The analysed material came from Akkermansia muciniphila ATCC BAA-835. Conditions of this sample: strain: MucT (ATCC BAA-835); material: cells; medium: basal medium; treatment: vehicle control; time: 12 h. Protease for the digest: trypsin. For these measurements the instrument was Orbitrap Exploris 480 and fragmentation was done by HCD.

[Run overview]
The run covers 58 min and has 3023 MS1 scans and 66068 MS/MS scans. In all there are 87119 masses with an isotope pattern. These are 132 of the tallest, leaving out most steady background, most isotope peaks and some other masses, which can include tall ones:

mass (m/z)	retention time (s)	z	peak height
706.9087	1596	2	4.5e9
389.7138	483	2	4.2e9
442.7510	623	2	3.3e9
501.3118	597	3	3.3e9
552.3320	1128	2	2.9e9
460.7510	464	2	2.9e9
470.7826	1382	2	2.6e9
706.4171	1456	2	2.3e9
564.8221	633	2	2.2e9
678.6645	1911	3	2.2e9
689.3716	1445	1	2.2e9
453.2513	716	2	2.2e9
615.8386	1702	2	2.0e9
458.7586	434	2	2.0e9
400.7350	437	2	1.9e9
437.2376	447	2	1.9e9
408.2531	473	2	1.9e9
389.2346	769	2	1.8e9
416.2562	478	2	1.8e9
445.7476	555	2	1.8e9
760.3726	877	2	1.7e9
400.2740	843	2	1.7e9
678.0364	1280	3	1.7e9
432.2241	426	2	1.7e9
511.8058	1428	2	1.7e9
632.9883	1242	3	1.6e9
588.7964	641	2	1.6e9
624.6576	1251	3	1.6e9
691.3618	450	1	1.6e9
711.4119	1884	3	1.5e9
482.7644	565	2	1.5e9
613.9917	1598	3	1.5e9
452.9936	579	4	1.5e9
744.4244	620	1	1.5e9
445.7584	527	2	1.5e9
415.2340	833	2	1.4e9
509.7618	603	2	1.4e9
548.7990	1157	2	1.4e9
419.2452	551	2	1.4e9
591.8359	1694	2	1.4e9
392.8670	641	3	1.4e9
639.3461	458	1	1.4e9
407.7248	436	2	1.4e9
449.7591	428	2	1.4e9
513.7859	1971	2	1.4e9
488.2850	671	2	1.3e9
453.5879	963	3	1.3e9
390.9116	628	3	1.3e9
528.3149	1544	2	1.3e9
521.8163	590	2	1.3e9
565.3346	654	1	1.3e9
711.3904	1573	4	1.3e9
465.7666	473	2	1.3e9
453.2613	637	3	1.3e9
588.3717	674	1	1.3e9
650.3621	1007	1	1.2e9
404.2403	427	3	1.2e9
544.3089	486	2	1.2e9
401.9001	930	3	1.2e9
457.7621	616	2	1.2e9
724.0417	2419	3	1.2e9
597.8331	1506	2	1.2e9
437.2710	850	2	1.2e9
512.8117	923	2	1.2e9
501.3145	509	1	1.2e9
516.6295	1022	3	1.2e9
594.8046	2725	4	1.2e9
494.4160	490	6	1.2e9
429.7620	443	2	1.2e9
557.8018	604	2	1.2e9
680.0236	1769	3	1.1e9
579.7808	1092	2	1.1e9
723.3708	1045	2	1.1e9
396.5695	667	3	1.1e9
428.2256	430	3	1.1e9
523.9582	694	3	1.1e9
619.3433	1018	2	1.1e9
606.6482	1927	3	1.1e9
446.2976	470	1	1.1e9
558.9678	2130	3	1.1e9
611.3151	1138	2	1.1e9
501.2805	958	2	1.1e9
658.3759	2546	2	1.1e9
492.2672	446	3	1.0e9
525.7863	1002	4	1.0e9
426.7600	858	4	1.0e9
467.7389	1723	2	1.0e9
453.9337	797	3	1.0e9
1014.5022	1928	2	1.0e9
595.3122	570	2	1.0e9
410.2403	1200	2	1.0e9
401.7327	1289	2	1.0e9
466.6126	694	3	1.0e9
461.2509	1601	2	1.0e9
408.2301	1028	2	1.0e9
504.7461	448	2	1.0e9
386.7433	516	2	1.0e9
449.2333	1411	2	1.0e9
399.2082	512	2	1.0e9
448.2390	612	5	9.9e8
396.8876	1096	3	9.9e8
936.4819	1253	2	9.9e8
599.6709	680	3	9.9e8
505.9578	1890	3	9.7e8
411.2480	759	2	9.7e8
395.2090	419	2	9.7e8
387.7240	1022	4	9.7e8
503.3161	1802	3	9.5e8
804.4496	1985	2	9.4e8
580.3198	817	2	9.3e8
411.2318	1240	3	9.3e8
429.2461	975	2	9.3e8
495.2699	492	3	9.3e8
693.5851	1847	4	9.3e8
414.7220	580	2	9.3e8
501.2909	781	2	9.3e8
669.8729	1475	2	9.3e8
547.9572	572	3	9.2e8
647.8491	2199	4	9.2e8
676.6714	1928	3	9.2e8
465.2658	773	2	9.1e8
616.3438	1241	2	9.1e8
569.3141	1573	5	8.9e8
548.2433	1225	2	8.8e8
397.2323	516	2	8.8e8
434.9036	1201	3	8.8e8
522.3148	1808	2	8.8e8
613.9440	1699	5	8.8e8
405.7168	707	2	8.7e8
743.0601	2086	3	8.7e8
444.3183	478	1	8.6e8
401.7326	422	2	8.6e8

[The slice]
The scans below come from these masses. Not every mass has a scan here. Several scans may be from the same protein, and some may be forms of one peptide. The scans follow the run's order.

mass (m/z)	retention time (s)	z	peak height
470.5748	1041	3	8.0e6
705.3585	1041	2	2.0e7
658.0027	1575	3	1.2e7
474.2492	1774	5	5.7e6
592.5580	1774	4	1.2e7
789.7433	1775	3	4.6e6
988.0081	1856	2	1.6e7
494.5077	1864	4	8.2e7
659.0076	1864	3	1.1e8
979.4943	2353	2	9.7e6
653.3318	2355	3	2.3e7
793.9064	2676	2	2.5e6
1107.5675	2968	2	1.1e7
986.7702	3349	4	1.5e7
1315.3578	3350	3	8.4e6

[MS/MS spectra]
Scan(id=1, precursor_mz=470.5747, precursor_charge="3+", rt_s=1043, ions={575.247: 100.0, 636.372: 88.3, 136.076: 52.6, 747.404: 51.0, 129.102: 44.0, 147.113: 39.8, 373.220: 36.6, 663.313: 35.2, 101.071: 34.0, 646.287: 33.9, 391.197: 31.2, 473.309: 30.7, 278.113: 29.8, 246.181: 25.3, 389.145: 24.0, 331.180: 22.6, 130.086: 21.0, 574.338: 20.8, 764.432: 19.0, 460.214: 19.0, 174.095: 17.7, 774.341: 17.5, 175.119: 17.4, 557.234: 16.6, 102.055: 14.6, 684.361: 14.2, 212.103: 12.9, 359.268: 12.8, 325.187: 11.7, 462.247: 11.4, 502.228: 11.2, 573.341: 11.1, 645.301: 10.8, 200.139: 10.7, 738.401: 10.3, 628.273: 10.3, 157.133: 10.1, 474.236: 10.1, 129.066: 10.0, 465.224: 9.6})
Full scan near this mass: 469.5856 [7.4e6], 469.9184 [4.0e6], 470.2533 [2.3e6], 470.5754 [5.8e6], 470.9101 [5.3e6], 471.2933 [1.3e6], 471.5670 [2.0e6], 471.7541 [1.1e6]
Best hit: KAMEDAQYNLVK
Conf.: near certain, 99%
Other possibilities: n/a
Source protein: Tetratricopeptide TPR_2 repeat protein (Amuc_0544, B2UP12)
Identified fragments: 575.25 = b5 | 636.37 = y5 | 136.08 = immonium Y | 747.40 = y6-NH3 | 129.10 = y1-H2O | 147.11 = y1 | 101.07 = immonium Q | 646.29 = b6 | 391.20 = int YNL | 473.31 = y4 | 278.11 = int YN | 246.18 = y2 | 331.18 = b3 | 130.09 = y1-NH3 | 764.43 = y6 | 774.34 = b7 | 557.23 = b5-H2O | 102.06 = immonium E | 359.27 = y3 | 200.14 = b2 | 628.27 = b6-H2O

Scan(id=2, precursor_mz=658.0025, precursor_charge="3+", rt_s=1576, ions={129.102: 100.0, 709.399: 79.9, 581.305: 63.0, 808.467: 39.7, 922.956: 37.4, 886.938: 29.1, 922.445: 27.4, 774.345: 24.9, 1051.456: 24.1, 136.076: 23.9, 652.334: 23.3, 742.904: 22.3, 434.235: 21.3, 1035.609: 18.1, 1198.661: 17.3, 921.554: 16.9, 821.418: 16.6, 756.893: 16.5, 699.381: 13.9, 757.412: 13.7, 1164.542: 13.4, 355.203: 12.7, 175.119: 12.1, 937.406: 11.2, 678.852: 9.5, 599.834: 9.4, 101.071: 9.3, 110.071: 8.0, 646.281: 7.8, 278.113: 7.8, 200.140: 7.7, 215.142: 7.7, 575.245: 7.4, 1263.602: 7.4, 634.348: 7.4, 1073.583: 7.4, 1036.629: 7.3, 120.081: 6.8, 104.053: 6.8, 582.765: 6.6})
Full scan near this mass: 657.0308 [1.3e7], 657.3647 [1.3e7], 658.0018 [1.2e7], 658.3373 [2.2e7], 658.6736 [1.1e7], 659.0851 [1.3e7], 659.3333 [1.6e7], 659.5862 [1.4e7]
Against scan 1, the neutral mass is about 562.28 Da heavier. The peaks in common include that scan's b2, b5, b6 and b7. Moved by the same mass: that scan's y1 to 709.40 (y6 here), y2 to 808.47 (y7 here), y3 to 921.55 (y8 here), y4 to 1035.61 (y9 here), y5 to 1198.66 (y10 here).
Best hit: KAMEDAQYNLVKFTSAR
Conf.: near certain, 99%
Other possibilities: n/a
Source protein: Tetratricopeptide TPR_2 repeat protein (Amuc_0544, B2UP12)
Identified fragments: 709.40 = y6 | 581.31 = y5 | 808.47 = y7 | 886.94 = y15^2 | 922.45 = y16^2 | 774.35 = b7 | 1051.46 = b9 | 136.08 = immonium Y | 652.33 = prec-NH3^3 | 434.24 = y4 | 1035.61 = y9 | 1198.66 = y10 | 921.55 = y8 | 821.42 = y14^2 | 756.89 = y13^2 | 699.38 = y12^2 | 1164.54 = b10 | 355.20 = y6^2 | 175.12 = y1 | 937.41 = b8 | 599.83 = y10^2 | 101.07 = immonium Q | 646.28 = b6 | 278.11 = int YN | 200.14 = b2 | 575.25 = b5 | 1263.60 = b11 | 120.08 = immonium F | 104.05 = immonium M | 582.77 = b10^2

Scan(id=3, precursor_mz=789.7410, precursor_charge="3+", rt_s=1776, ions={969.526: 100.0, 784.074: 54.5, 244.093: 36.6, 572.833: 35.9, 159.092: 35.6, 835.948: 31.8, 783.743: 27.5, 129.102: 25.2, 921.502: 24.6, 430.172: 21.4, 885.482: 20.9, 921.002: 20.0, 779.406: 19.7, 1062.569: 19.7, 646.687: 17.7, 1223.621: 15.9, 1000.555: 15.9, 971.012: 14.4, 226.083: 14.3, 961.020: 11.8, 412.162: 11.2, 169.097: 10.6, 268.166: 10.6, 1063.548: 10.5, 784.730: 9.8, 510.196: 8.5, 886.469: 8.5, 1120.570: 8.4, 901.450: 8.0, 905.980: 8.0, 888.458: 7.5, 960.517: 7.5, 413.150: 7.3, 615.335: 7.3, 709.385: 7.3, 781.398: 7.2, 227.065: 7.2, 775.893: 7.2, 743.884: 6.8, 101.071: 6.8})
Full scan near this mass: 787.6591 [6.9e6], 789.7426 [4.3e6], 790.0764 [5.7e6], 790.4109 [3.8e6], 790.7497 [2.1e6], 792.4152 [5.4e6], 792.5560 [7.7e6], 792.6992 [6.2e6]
Best hit: QDWPAVIAAADKYRENKTYK
Conf.: very likely, 90%
Other possibilities: n/a
Source protein: Tetratricopeptide TPR_2 repeat protein (Amuc_0544, B2UP12)
Identified fragments: 969.53 = y17^2 | 784.07 = prec-NH3^3 | 244.09 = b2 | 159.09 = immonium W | 835.95 = y14^2 | 783.74 = prec-H2O^3 | 129.10 = y1-H2O | 921.50 = y16^2 M+1 | 430.17 = b3 | 885.48 = y15^2 | 921.00 = y16^2 | 779.41 = y13^2 | 1062.57 = y18^2 | 646.69 = y17^3 | 226.08 = b2-H2O | 961.02 = y17-NH3^2 | 412.16 = b3-H2O | 169.10 = int PA | 268.17 = int PAV | 510.20 = b4-NH3 | 960.52 = y17-H2O^2 | 413.15 = b3-NH3 | 615.34 = y9^2 | 227.07 = b2-NH3 | 743.88 = y12^2 | 101.07 = a1

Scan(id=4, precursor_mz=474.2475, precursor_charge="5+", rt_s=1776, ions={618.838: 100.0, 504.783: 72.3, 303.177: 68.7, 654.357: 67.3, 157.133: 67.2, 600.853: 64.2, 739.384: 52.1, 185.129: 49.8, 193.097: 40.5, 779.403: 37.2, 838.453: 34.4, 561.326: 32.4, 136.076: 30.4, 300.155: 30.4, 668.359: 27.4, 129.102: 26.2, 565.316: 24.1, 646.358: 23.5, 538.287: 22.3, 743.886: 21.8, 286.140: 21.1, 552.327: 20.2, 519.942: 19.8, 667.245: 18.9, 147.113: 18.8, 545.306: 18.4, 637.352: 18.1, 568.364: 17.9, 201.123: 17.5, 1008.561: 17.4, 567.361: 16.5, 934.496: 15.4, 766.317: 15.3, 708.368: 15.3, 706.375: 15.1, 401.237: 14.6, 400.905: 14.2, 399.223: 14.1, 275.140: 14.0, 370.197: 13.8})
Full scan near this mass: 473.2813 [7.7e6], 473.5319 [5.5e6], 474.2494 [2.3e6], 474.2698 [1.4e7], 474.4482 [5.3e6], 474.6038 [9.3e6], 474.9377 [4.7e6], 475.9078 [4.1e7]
Best hit: QDWPAVIAAADKYRENKTYK
Conf.: toss-up, 60%
Other possibilities: n/a
Source protein: Tetratricopeptide TPR_2 repeat protein (Amuc_0544, B2UP12), if the peptide is right
Identified fragments: 779.40 = y13^2 | 136.08 = immonium Y | 129.10 = y1-H2O | 743.89 = y12^2 | 519.94 = y13^3 | 147.11 = y1 | 708.37 = y11^2
Likely co-fragmented peptide: LADIGLVAHLDQR (3+, m/z 474.27): 185.13 = b2 | 300.16 = b3 | 303.18 = y2 | 739.38 = y6 | 838.45 = y7 | 1008.56 = y9

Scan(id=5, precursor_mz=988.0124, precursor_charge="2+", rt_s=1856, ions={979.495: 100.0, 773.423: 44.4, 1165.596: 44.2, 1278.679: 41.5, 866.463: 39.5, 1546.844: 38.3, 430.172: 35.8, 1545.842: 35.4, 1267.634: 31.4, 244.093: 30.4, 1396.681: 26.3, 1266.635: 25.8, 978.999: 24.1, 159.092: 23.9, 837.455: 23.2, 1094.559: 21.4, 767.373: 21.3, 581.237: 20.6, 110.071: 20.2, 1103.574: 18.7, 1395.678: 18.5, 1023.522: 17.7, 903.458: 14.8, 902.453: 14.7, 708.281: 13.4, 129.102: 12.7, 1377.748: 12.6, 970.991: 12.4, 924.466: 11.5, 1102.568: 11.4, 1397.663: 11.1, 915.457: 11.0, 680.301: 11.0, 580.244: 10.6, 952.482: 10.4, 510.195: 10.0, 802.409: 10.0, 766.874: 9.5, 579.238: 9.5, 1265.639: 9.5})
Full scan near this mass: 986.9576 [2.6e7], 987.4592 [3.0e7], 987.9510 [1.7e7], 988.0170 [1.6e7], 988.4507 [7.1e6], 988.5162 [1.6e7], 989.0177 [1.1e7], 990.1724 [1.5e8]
Relative to scan 3, this peptide measures about 392.19 Da lighter. Recurring here: scan 3's b2 and b3. Shifted by that mass, divided by the ion's charge: scan 3's y17^2 to 773.42 (y14^2 here), y18^2 to 866.46 (y15^2 here).
Best hit: QDWPAVIAAADKYRENK
Conf.: near certain, 99%
Other possibilities: n/a
Source protein: Tetratricopeptide TPR_2 repeat protein (Amuc_0544, B2UP12)
Identified fragments: 979.50 = prec-NH3^2 | 773.42 = y14^2 | 1165.60 = y10 | 1278.68 = y11 | 866.46 = y15^2 | 1546.84 = y14 M+1 | 430.17 = b3 | 1545.84 = y14 | 244.09 = b2 | 979.00 = prec-H2O^2 | 159.09 = immonium W | 837.46 = y6 | 1094.56 = y9 | 581.24 = b5-NH3 | 1023.52 = b10 | 129.10 = y1-H2O | 1377.75 = y12 | 915.46 = y16-NH3^2 | 680.30 = b6-NH3 | 952.48 = b9 | 510.20 = b4-NH3
Likely co-fragmented peptide: MFYHEYSLTACGPLNAR (2+, m/z 986.96): 579.24 = b4 | 708.28 = b5 | 902.45 = y9 | 1102.57 = y11 | 1265.64 = y12

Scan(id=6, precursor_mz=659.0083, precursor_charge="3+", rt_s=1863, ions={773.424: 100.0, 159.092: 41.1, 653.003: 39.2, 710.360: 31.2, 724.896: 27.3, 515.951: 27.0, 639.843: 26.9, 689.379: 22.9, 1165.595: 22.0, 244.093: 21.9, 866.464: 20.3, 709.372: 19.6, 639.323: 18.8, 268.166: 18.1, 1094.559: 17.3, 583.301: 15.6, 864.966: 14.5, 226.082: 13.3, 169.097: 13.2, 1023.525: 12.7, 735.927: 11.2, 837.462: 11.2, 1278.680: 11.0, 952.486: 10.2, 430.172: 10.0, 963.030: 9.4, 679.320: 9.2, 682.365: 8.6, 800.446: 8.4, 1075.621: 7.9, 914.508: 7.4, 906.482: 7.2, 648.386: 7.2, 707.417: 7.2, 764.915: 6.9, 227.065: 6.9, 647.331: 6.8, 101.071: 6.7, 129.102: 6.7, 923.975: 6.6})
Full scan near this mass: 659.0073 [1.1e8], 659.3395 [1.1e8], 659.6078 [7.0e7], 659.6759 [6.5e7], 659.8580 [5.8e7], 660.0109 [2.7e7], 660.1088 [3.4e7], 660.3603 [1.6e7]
The same neutral mass as scan 5, in a different charge state and at about the same time. Shared peaks include that scan's b9, b10, y6, y9, y10, y11, y14^2 and y15^2.
Best hit: QDWPAVIAAADKYRENK
Conf.: near certain, 99%
Other possibilities: n/a
Source protein: Tetratricopeptide TPR_2 repeat protein (Amuc_0544, B2UP12)
Identified fragments: 773.42 = y14^2 | 159.09 = immonium W | 653.00 = prec-H2O^3 | 724.90 = y13^2 | 515.95 = y14^3 | 639.84 = y11^2 | 689.38 = y12^2 | 1165.60 = y10 | 244.09 = b2 | 866.46 = y15^2 | 268.17 = int PAV | 1094.56 = y9 | 583.30 = y10^2 | 226.08 = b2-H2O | 169.10 = int PA | 1023.53 = b10 | 837.46 = y6 | 1278.68 = y11 | 952.49 = b9 | 430.17 = b3 | 679.32 = b6-H2O | 764.92 = y14-NH3^2 | 227.07 = b2-NH3 | 101.07 = a1 | 129.10 = y1-H2O | 923.98 = y16^2
Likely co-fragmented peptide: RGPQAEAPVEEGPQLAEKVVFINR (4+, m/z 659.36): 639.32 = b6 | 648.39 = y5 | 710.36 = b7 | 906.48 = b9 | 1075.62 = y9

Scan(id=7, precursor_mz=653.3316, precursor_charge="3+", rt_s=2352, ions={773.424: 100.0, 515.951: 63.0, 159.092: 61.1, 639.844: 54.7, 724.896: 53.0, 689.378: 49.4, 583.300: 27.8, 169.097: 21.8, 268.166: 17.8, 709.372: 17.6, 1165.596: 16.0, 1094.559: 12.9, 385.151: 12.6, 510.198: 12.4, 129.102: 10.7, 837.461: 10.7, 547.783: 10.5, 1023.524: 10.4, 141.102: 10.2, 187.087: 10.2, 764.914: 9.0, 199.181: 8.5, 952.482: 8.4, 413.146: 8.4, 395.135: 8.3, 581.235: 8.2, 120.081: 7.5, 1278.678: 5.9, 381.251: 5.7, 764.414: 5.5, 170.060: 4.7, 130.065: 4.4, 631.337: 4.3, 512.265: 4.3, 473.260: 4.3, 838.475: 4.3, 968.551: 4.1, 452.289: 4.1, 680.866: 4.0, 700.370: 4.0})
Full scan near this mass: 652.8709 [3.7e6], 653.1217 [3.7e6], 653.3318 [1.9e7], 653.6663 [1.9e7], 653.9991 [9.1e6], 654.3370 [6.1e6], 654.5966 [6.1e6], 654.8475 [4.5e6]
Compared with scan 6, this peptide measures about 17.03 Da lighter. Shared peaks include scan 6's y10, y10^2, y11, y11^2, y12^2, y13^2, y14^2 and y14^3. Moved by the same mass: that scan's b3 to 413.15.
Best hit: [Gln->pyro-Glu]-QDWPAVIAAADKYRENK
Conf.: near certain, 99%
Other possibilities: n/a
Source protein: Tetratricopeptide TPR_2 repeat protein (Amuc_0544, B2UP12)
Identified fragments: 773.42 = y14^2 | 515.95 = y14^3 | 159.09 = immonium W | 639.84 = y11^2 | 724.90 = y13^2 | 689.38 = y12^2 | 583.30 = y10^2 | 169.10 = int PA | 268.17 = int PAV | 1165.60 = y10 | 1094.56 = y9 | 385.15 = a3 | 510.20 = b4 | 129.10 = y1-H2O | 837.46 = y6 | 547.78 = y9^2 | 1023.52 = y8 | 141.10 = int PA-CO | 187.09 = y3-NH3^2 | 764.91 = y14-NH3^2 | 952.48 = y7 | 413.15 = b3 | 395.14 = b3-H2O | 581.24 = b5 | 1278.68 = y11 | 381.25 = int PAVI | 764.41 = y14-H2O^2 | 512.27 = y8^2 | 452.29 = int PAVIA | 680.87 = y12-NH3^2

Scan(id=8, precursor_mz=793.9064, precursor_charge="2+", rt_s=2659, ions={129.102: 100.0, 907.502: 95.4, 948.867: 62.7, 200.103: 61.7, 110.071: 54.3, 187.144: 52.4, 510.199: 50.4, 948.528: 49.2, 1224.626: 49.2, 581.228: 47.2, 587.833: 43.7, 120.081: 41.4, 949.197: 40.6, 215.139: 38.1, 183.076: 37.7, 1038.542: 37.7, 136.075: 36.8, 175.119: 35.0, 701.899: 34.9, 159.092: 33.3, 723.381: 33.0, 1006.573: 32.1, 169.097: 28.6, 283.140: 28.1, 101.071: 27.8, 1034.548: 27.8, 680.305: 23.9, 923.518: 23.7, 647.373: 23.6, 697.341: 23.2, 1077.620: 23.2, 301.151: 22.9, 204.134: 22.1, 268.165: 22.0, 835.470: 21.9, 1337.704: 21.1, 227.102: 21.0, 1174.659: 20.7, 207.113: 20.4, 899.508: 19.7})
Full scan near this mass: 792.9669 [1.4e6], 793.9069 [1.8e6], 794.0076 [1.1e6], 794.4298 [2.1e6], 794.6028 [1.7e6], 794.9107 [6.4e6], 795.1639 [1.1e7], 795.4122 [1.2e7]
Relative to scan 7, this peptide measures about 371.17 Da lighter. Recurring here: that scan's b4. Shifted by that mass, divided by the ion's charge: that scan's y9 to 723.38 (y6 here), y11 to 907.50 (y8 here), y14^2 to 587.83 (y11^2 here).
Best hit: [Gln->pyro-Glu]-QDWPAVIAAADKYR
Conf.: very likely, 90%
Other possibilities: n/a
Source protein: Tetratricopeptide TPR_2 repeat protein (Amuc_0544, B2UP12)
Identified fragments: 907.50 = y8 | 510.20 = b4 | 587.83 = y11^2 | 136.08 = immonium Y | 175.12 = y1 | 159.09 = immonium W | 723.38 = y6 | 1006.57 = y9 | 101.07 = immonium Q | 680.31 = b6 | 268.17 = int PAV | 1174.66 = y11

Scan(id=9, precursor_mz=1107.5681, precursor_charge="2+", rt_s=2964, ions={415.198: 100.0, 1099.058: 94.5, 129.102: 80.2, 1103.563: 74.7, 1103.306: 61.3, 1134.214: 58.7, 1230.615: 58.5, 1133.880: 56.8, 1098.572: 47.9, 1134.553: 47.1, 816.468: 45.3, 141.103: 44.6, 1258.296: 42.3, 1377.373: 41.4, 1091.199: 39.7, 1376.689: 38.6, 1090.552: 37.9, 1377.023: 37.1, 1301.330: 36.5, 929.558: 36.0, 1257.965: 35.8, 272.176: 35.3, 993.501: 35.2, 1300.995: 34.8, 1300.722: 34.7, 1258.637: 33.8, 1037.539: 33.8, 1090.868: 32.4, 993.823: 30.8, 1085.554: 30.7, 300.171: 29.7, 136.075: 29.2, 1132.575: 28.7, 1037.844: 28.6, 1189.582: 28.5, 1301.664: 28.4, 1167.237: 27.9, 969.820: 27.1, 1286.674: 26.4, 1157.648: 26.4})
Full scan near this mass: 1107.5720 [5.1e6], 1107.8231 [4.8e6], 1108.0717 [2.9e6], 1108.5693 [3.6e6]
Best hit: QNELDKALINFMNITGTYK isolated at M+1
Conf.: toss-up, 60%
Other possibilities: FPHSRGRLENQDFLQIEK [long shot, 5%]
Different peptides fit this precursor.
Source protein: Tetratricopeptide TPR_2 repeat protein (Amuc_0544, B2UP12), if the peptide is right
Identified fragments (first sequence): 129.10 = y1-H2O | 1098.57 = prec-NH3^2 | 136.08 = immonium Y | 1301.66 = y11 | 1286.67 = b11

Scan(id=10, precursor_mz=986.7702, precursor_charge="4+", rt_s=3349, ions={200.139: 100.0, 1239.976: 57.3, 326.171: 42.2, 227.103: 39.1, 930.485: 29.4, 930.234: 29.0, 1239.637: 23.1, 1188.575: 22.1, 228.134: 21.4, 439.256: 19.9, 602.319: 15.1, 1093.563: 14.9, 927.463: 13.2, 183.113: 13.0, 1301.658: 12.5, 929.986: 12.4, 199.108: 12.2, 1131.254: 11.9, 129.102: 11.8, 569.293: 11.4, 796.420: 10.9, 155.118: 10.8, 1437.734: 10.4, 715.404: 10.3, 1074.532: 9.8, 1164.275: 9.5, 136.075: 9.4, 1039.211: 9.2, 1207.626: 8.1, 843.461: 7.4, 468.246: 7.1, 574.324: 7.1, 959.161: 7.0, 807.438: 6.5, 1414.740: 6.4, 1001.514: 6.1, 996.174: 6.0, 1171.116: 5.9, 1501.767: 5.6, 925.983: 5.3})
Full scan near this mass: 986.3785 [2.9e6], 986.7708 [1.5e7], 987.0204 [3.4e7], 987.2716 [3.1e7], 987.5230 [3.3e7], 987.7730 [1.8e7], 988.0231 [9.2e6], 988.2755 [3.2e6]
Best hit: NLPEVLYLQGEAYLKQNELDKALINFMNITGTYK
Conf.: near certain, 99%
Other possibilities: n/a
Source protein: Tetratricopeptide TPR_2 repeat protein (Amuc_0544, B2UP12)
Identified fragments: 200.14 = a2 | 1239.98 = y32^3 M+1 | 326.17 = int PEV | 227.10 = int PE | 930.49 = b16^2 | 930.23 = y32^4 M+1 | 1239.64 = y32^3 | 1188.58 = y10 | 228.13 = b2 | 439.26 = int LPEV | 602.32 = int PEVLY | 1093.56 = y28^3 | 927.46 = y8 | 1301.66 = y11 | 929.99 = y32^4 | 199.11 = int PE-CO | 1131.25 = y29^3 | 129.10 = y1-H2O | 569.29 = y5 | 796.42 = y7 | 1437.73 = y25^2 | 715.40 = int PEVLYL | 1074.53 = y9 | 1164.28 = y30^3 | 136.08 = immonium Y | 1039.21 = y27^3 | 468.25 = y4 | 807.44 = y14^2 | 1414.74 = y12 | 1001.51 = y26^3 | 1171.12 = y20^2 | 1501.77 = y26^2

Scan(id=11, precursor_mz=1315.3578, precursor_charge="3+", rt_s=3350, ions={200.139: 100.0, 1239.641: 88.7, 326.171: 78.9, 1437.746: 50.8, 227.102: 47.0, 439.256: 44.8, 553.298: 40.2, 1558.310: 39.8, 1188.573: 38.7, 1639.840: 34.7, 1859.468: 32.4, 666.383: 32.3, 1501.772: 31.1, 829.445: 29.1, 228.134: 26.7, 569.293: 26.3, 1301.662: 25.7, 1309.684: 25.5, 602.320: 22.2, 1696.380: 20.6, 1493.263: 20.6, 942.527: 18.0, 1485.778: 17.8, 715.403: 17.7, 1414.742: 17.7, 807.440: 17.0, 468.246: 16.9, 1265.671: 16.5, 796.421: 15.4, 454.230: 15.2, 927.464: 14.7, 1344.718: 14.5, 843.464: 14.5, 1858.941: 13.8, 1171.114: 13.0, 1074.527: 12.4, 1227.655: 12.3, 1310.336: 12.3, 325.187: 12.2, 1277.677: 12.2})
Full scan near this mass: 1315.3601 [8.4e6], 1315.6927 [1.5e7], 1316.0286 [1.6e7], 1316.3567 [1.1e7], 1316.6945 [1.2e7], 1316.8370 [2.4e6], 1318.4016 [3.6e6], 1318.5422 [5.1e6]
Same neutral mass as scan 10, in a different charge state and at about the same time. Shared peaks include scan 10's y10, y11, y12, y14^2, y20^2, y25^2, y26^2 and y32^3.
Best hit: NLPEVLYLQGEAYLKQNELDKALINFMNITGTYK
Conf.: near certain, 99%
Other possibilities: n/a
Source protein: Tetratricopeptide TPR_2 repeat protein (Amuc_0544, B2UP12)
Identified fragments: 200.14 = a2 | 1239.64 = y32^3 | 326.17 = int PEV | 1437.75 = y25^2 | 227.10 = int PE | 439.26 = int LPEV | 553.30 = b5 | 1558.31 = y27^2 | 1188.57 = y10 | 1639.84 = y28^2 | 666.38 = b6 | 1501.77 = y26^2 | 829.45 = b7 | 228.13 = b2 | 569.29 = y5 | 1301.66 = y11 | 1309.68 = prec-NH3^3 | 602.32 = int PEVLY | 1696.38 = y29^2 | 1493.26 = y26-NH3^2 | 942.53 = b8 | 1485.78 = y13 | 715.40 = int PEVLYL | 1414.74 = y12 | 807.44 = y14^2 | 468.25 = y4 | 1265.67 = b22^2 | 796.42 = y7 | 454.23 = b4 | 927.46 = y8 | 1344.72 = y23^2 | 1171.11 = y20^2 | 1074.53 = y9 | 1227.66 = y21^2 | 325.19 = b3

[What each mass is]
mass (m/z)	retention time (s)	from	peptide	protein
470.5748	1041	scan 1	KAMEDAQYNLVK	Tetratricopeptide TPR_2 repeat protein (B2UP12)
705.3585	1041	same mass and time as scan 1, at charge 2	KAMEDAQYNLVK	Tetratricopeptide TPR_2 repeat protein (B2UP12)
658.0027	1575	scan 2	KAMEDAQYNLVKFTSAR	Tetratricopeptide TPR_2 repeat protein (B2UP12)
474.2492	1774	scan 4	QDWPAVIAAADKYRENKTYK (uncertain)	Tetratricopeptide TPR_2 repeat protein (B2UP12), if the peptide is right
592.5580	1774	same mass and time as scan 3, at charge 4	QDWPAVIAAADKYRENKTYK	Tetratricopeptide TPR_2 repeat protein (B2UP12)
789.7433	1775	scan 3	QDWPAVIAAADKYRENKTYK	Tetratricopeptide TPR_2 repeat protein (B2UP12)
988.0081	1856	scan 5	QDWPAVIAAADKYRENK	Tetratricopeptide TPR_2 repeat protein (B2UP12)
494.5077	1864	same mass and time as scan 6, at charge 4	QDWPAVIAAADKYRENK	Tetratricopeptide TPR_2 repeat protein (B2UP12)
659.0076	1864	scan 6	QDWPAVIAAADKYRENK	Tetratricopeptide TPR_2 repeat protein (B2UP12)
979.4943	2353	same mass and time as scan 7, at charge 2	[Gln->pyro-Glu]-QDWPAVIAAADKYRENK	Tetratricopeptide TPR_2 repeat protein (B2UP12)
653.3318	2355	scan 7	[Gln->pyro-Glu]-QDWPAVIAAADKYRENK	Tetratricopeptide TPR_2 repeat protein (B2UP12)
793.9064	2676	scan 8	[Gln->pyro-Glu]-QDWPAVIAAADKYR	Tetratricopeptide TPR_2 repeat protein (B2UP12)
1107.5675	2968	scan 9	QNELDKALINFMNITGTYK isolated at M+1 (uncertain)	Tetratricopeptide TPR_2 repeat protein (B2UP12), if the peptide is right
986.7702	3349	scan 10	NLPEVLYLQGEAYLKQNELDKALINFMNITGTYK	Tetratricopeptide TPR_2 repeat protein (B2UP12)
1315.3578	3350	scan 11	NLPEVLYLQGEAYLKQNELDKALINFMNITGTYK	Tetratricopeptide TPR_2 repeat protein (B2UP12)

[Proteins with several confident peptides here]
- Scans 1, 2, 3, 5, 6, 7, 8, 10 and 11: 6 peptides of Tetratricopeptide TPR_2 repeat protein (Amuc_0544, B2UP12). These scans cover residues 904-940 and 942-975 of its 1077 residues. Scans 4 and 9 may belong here too.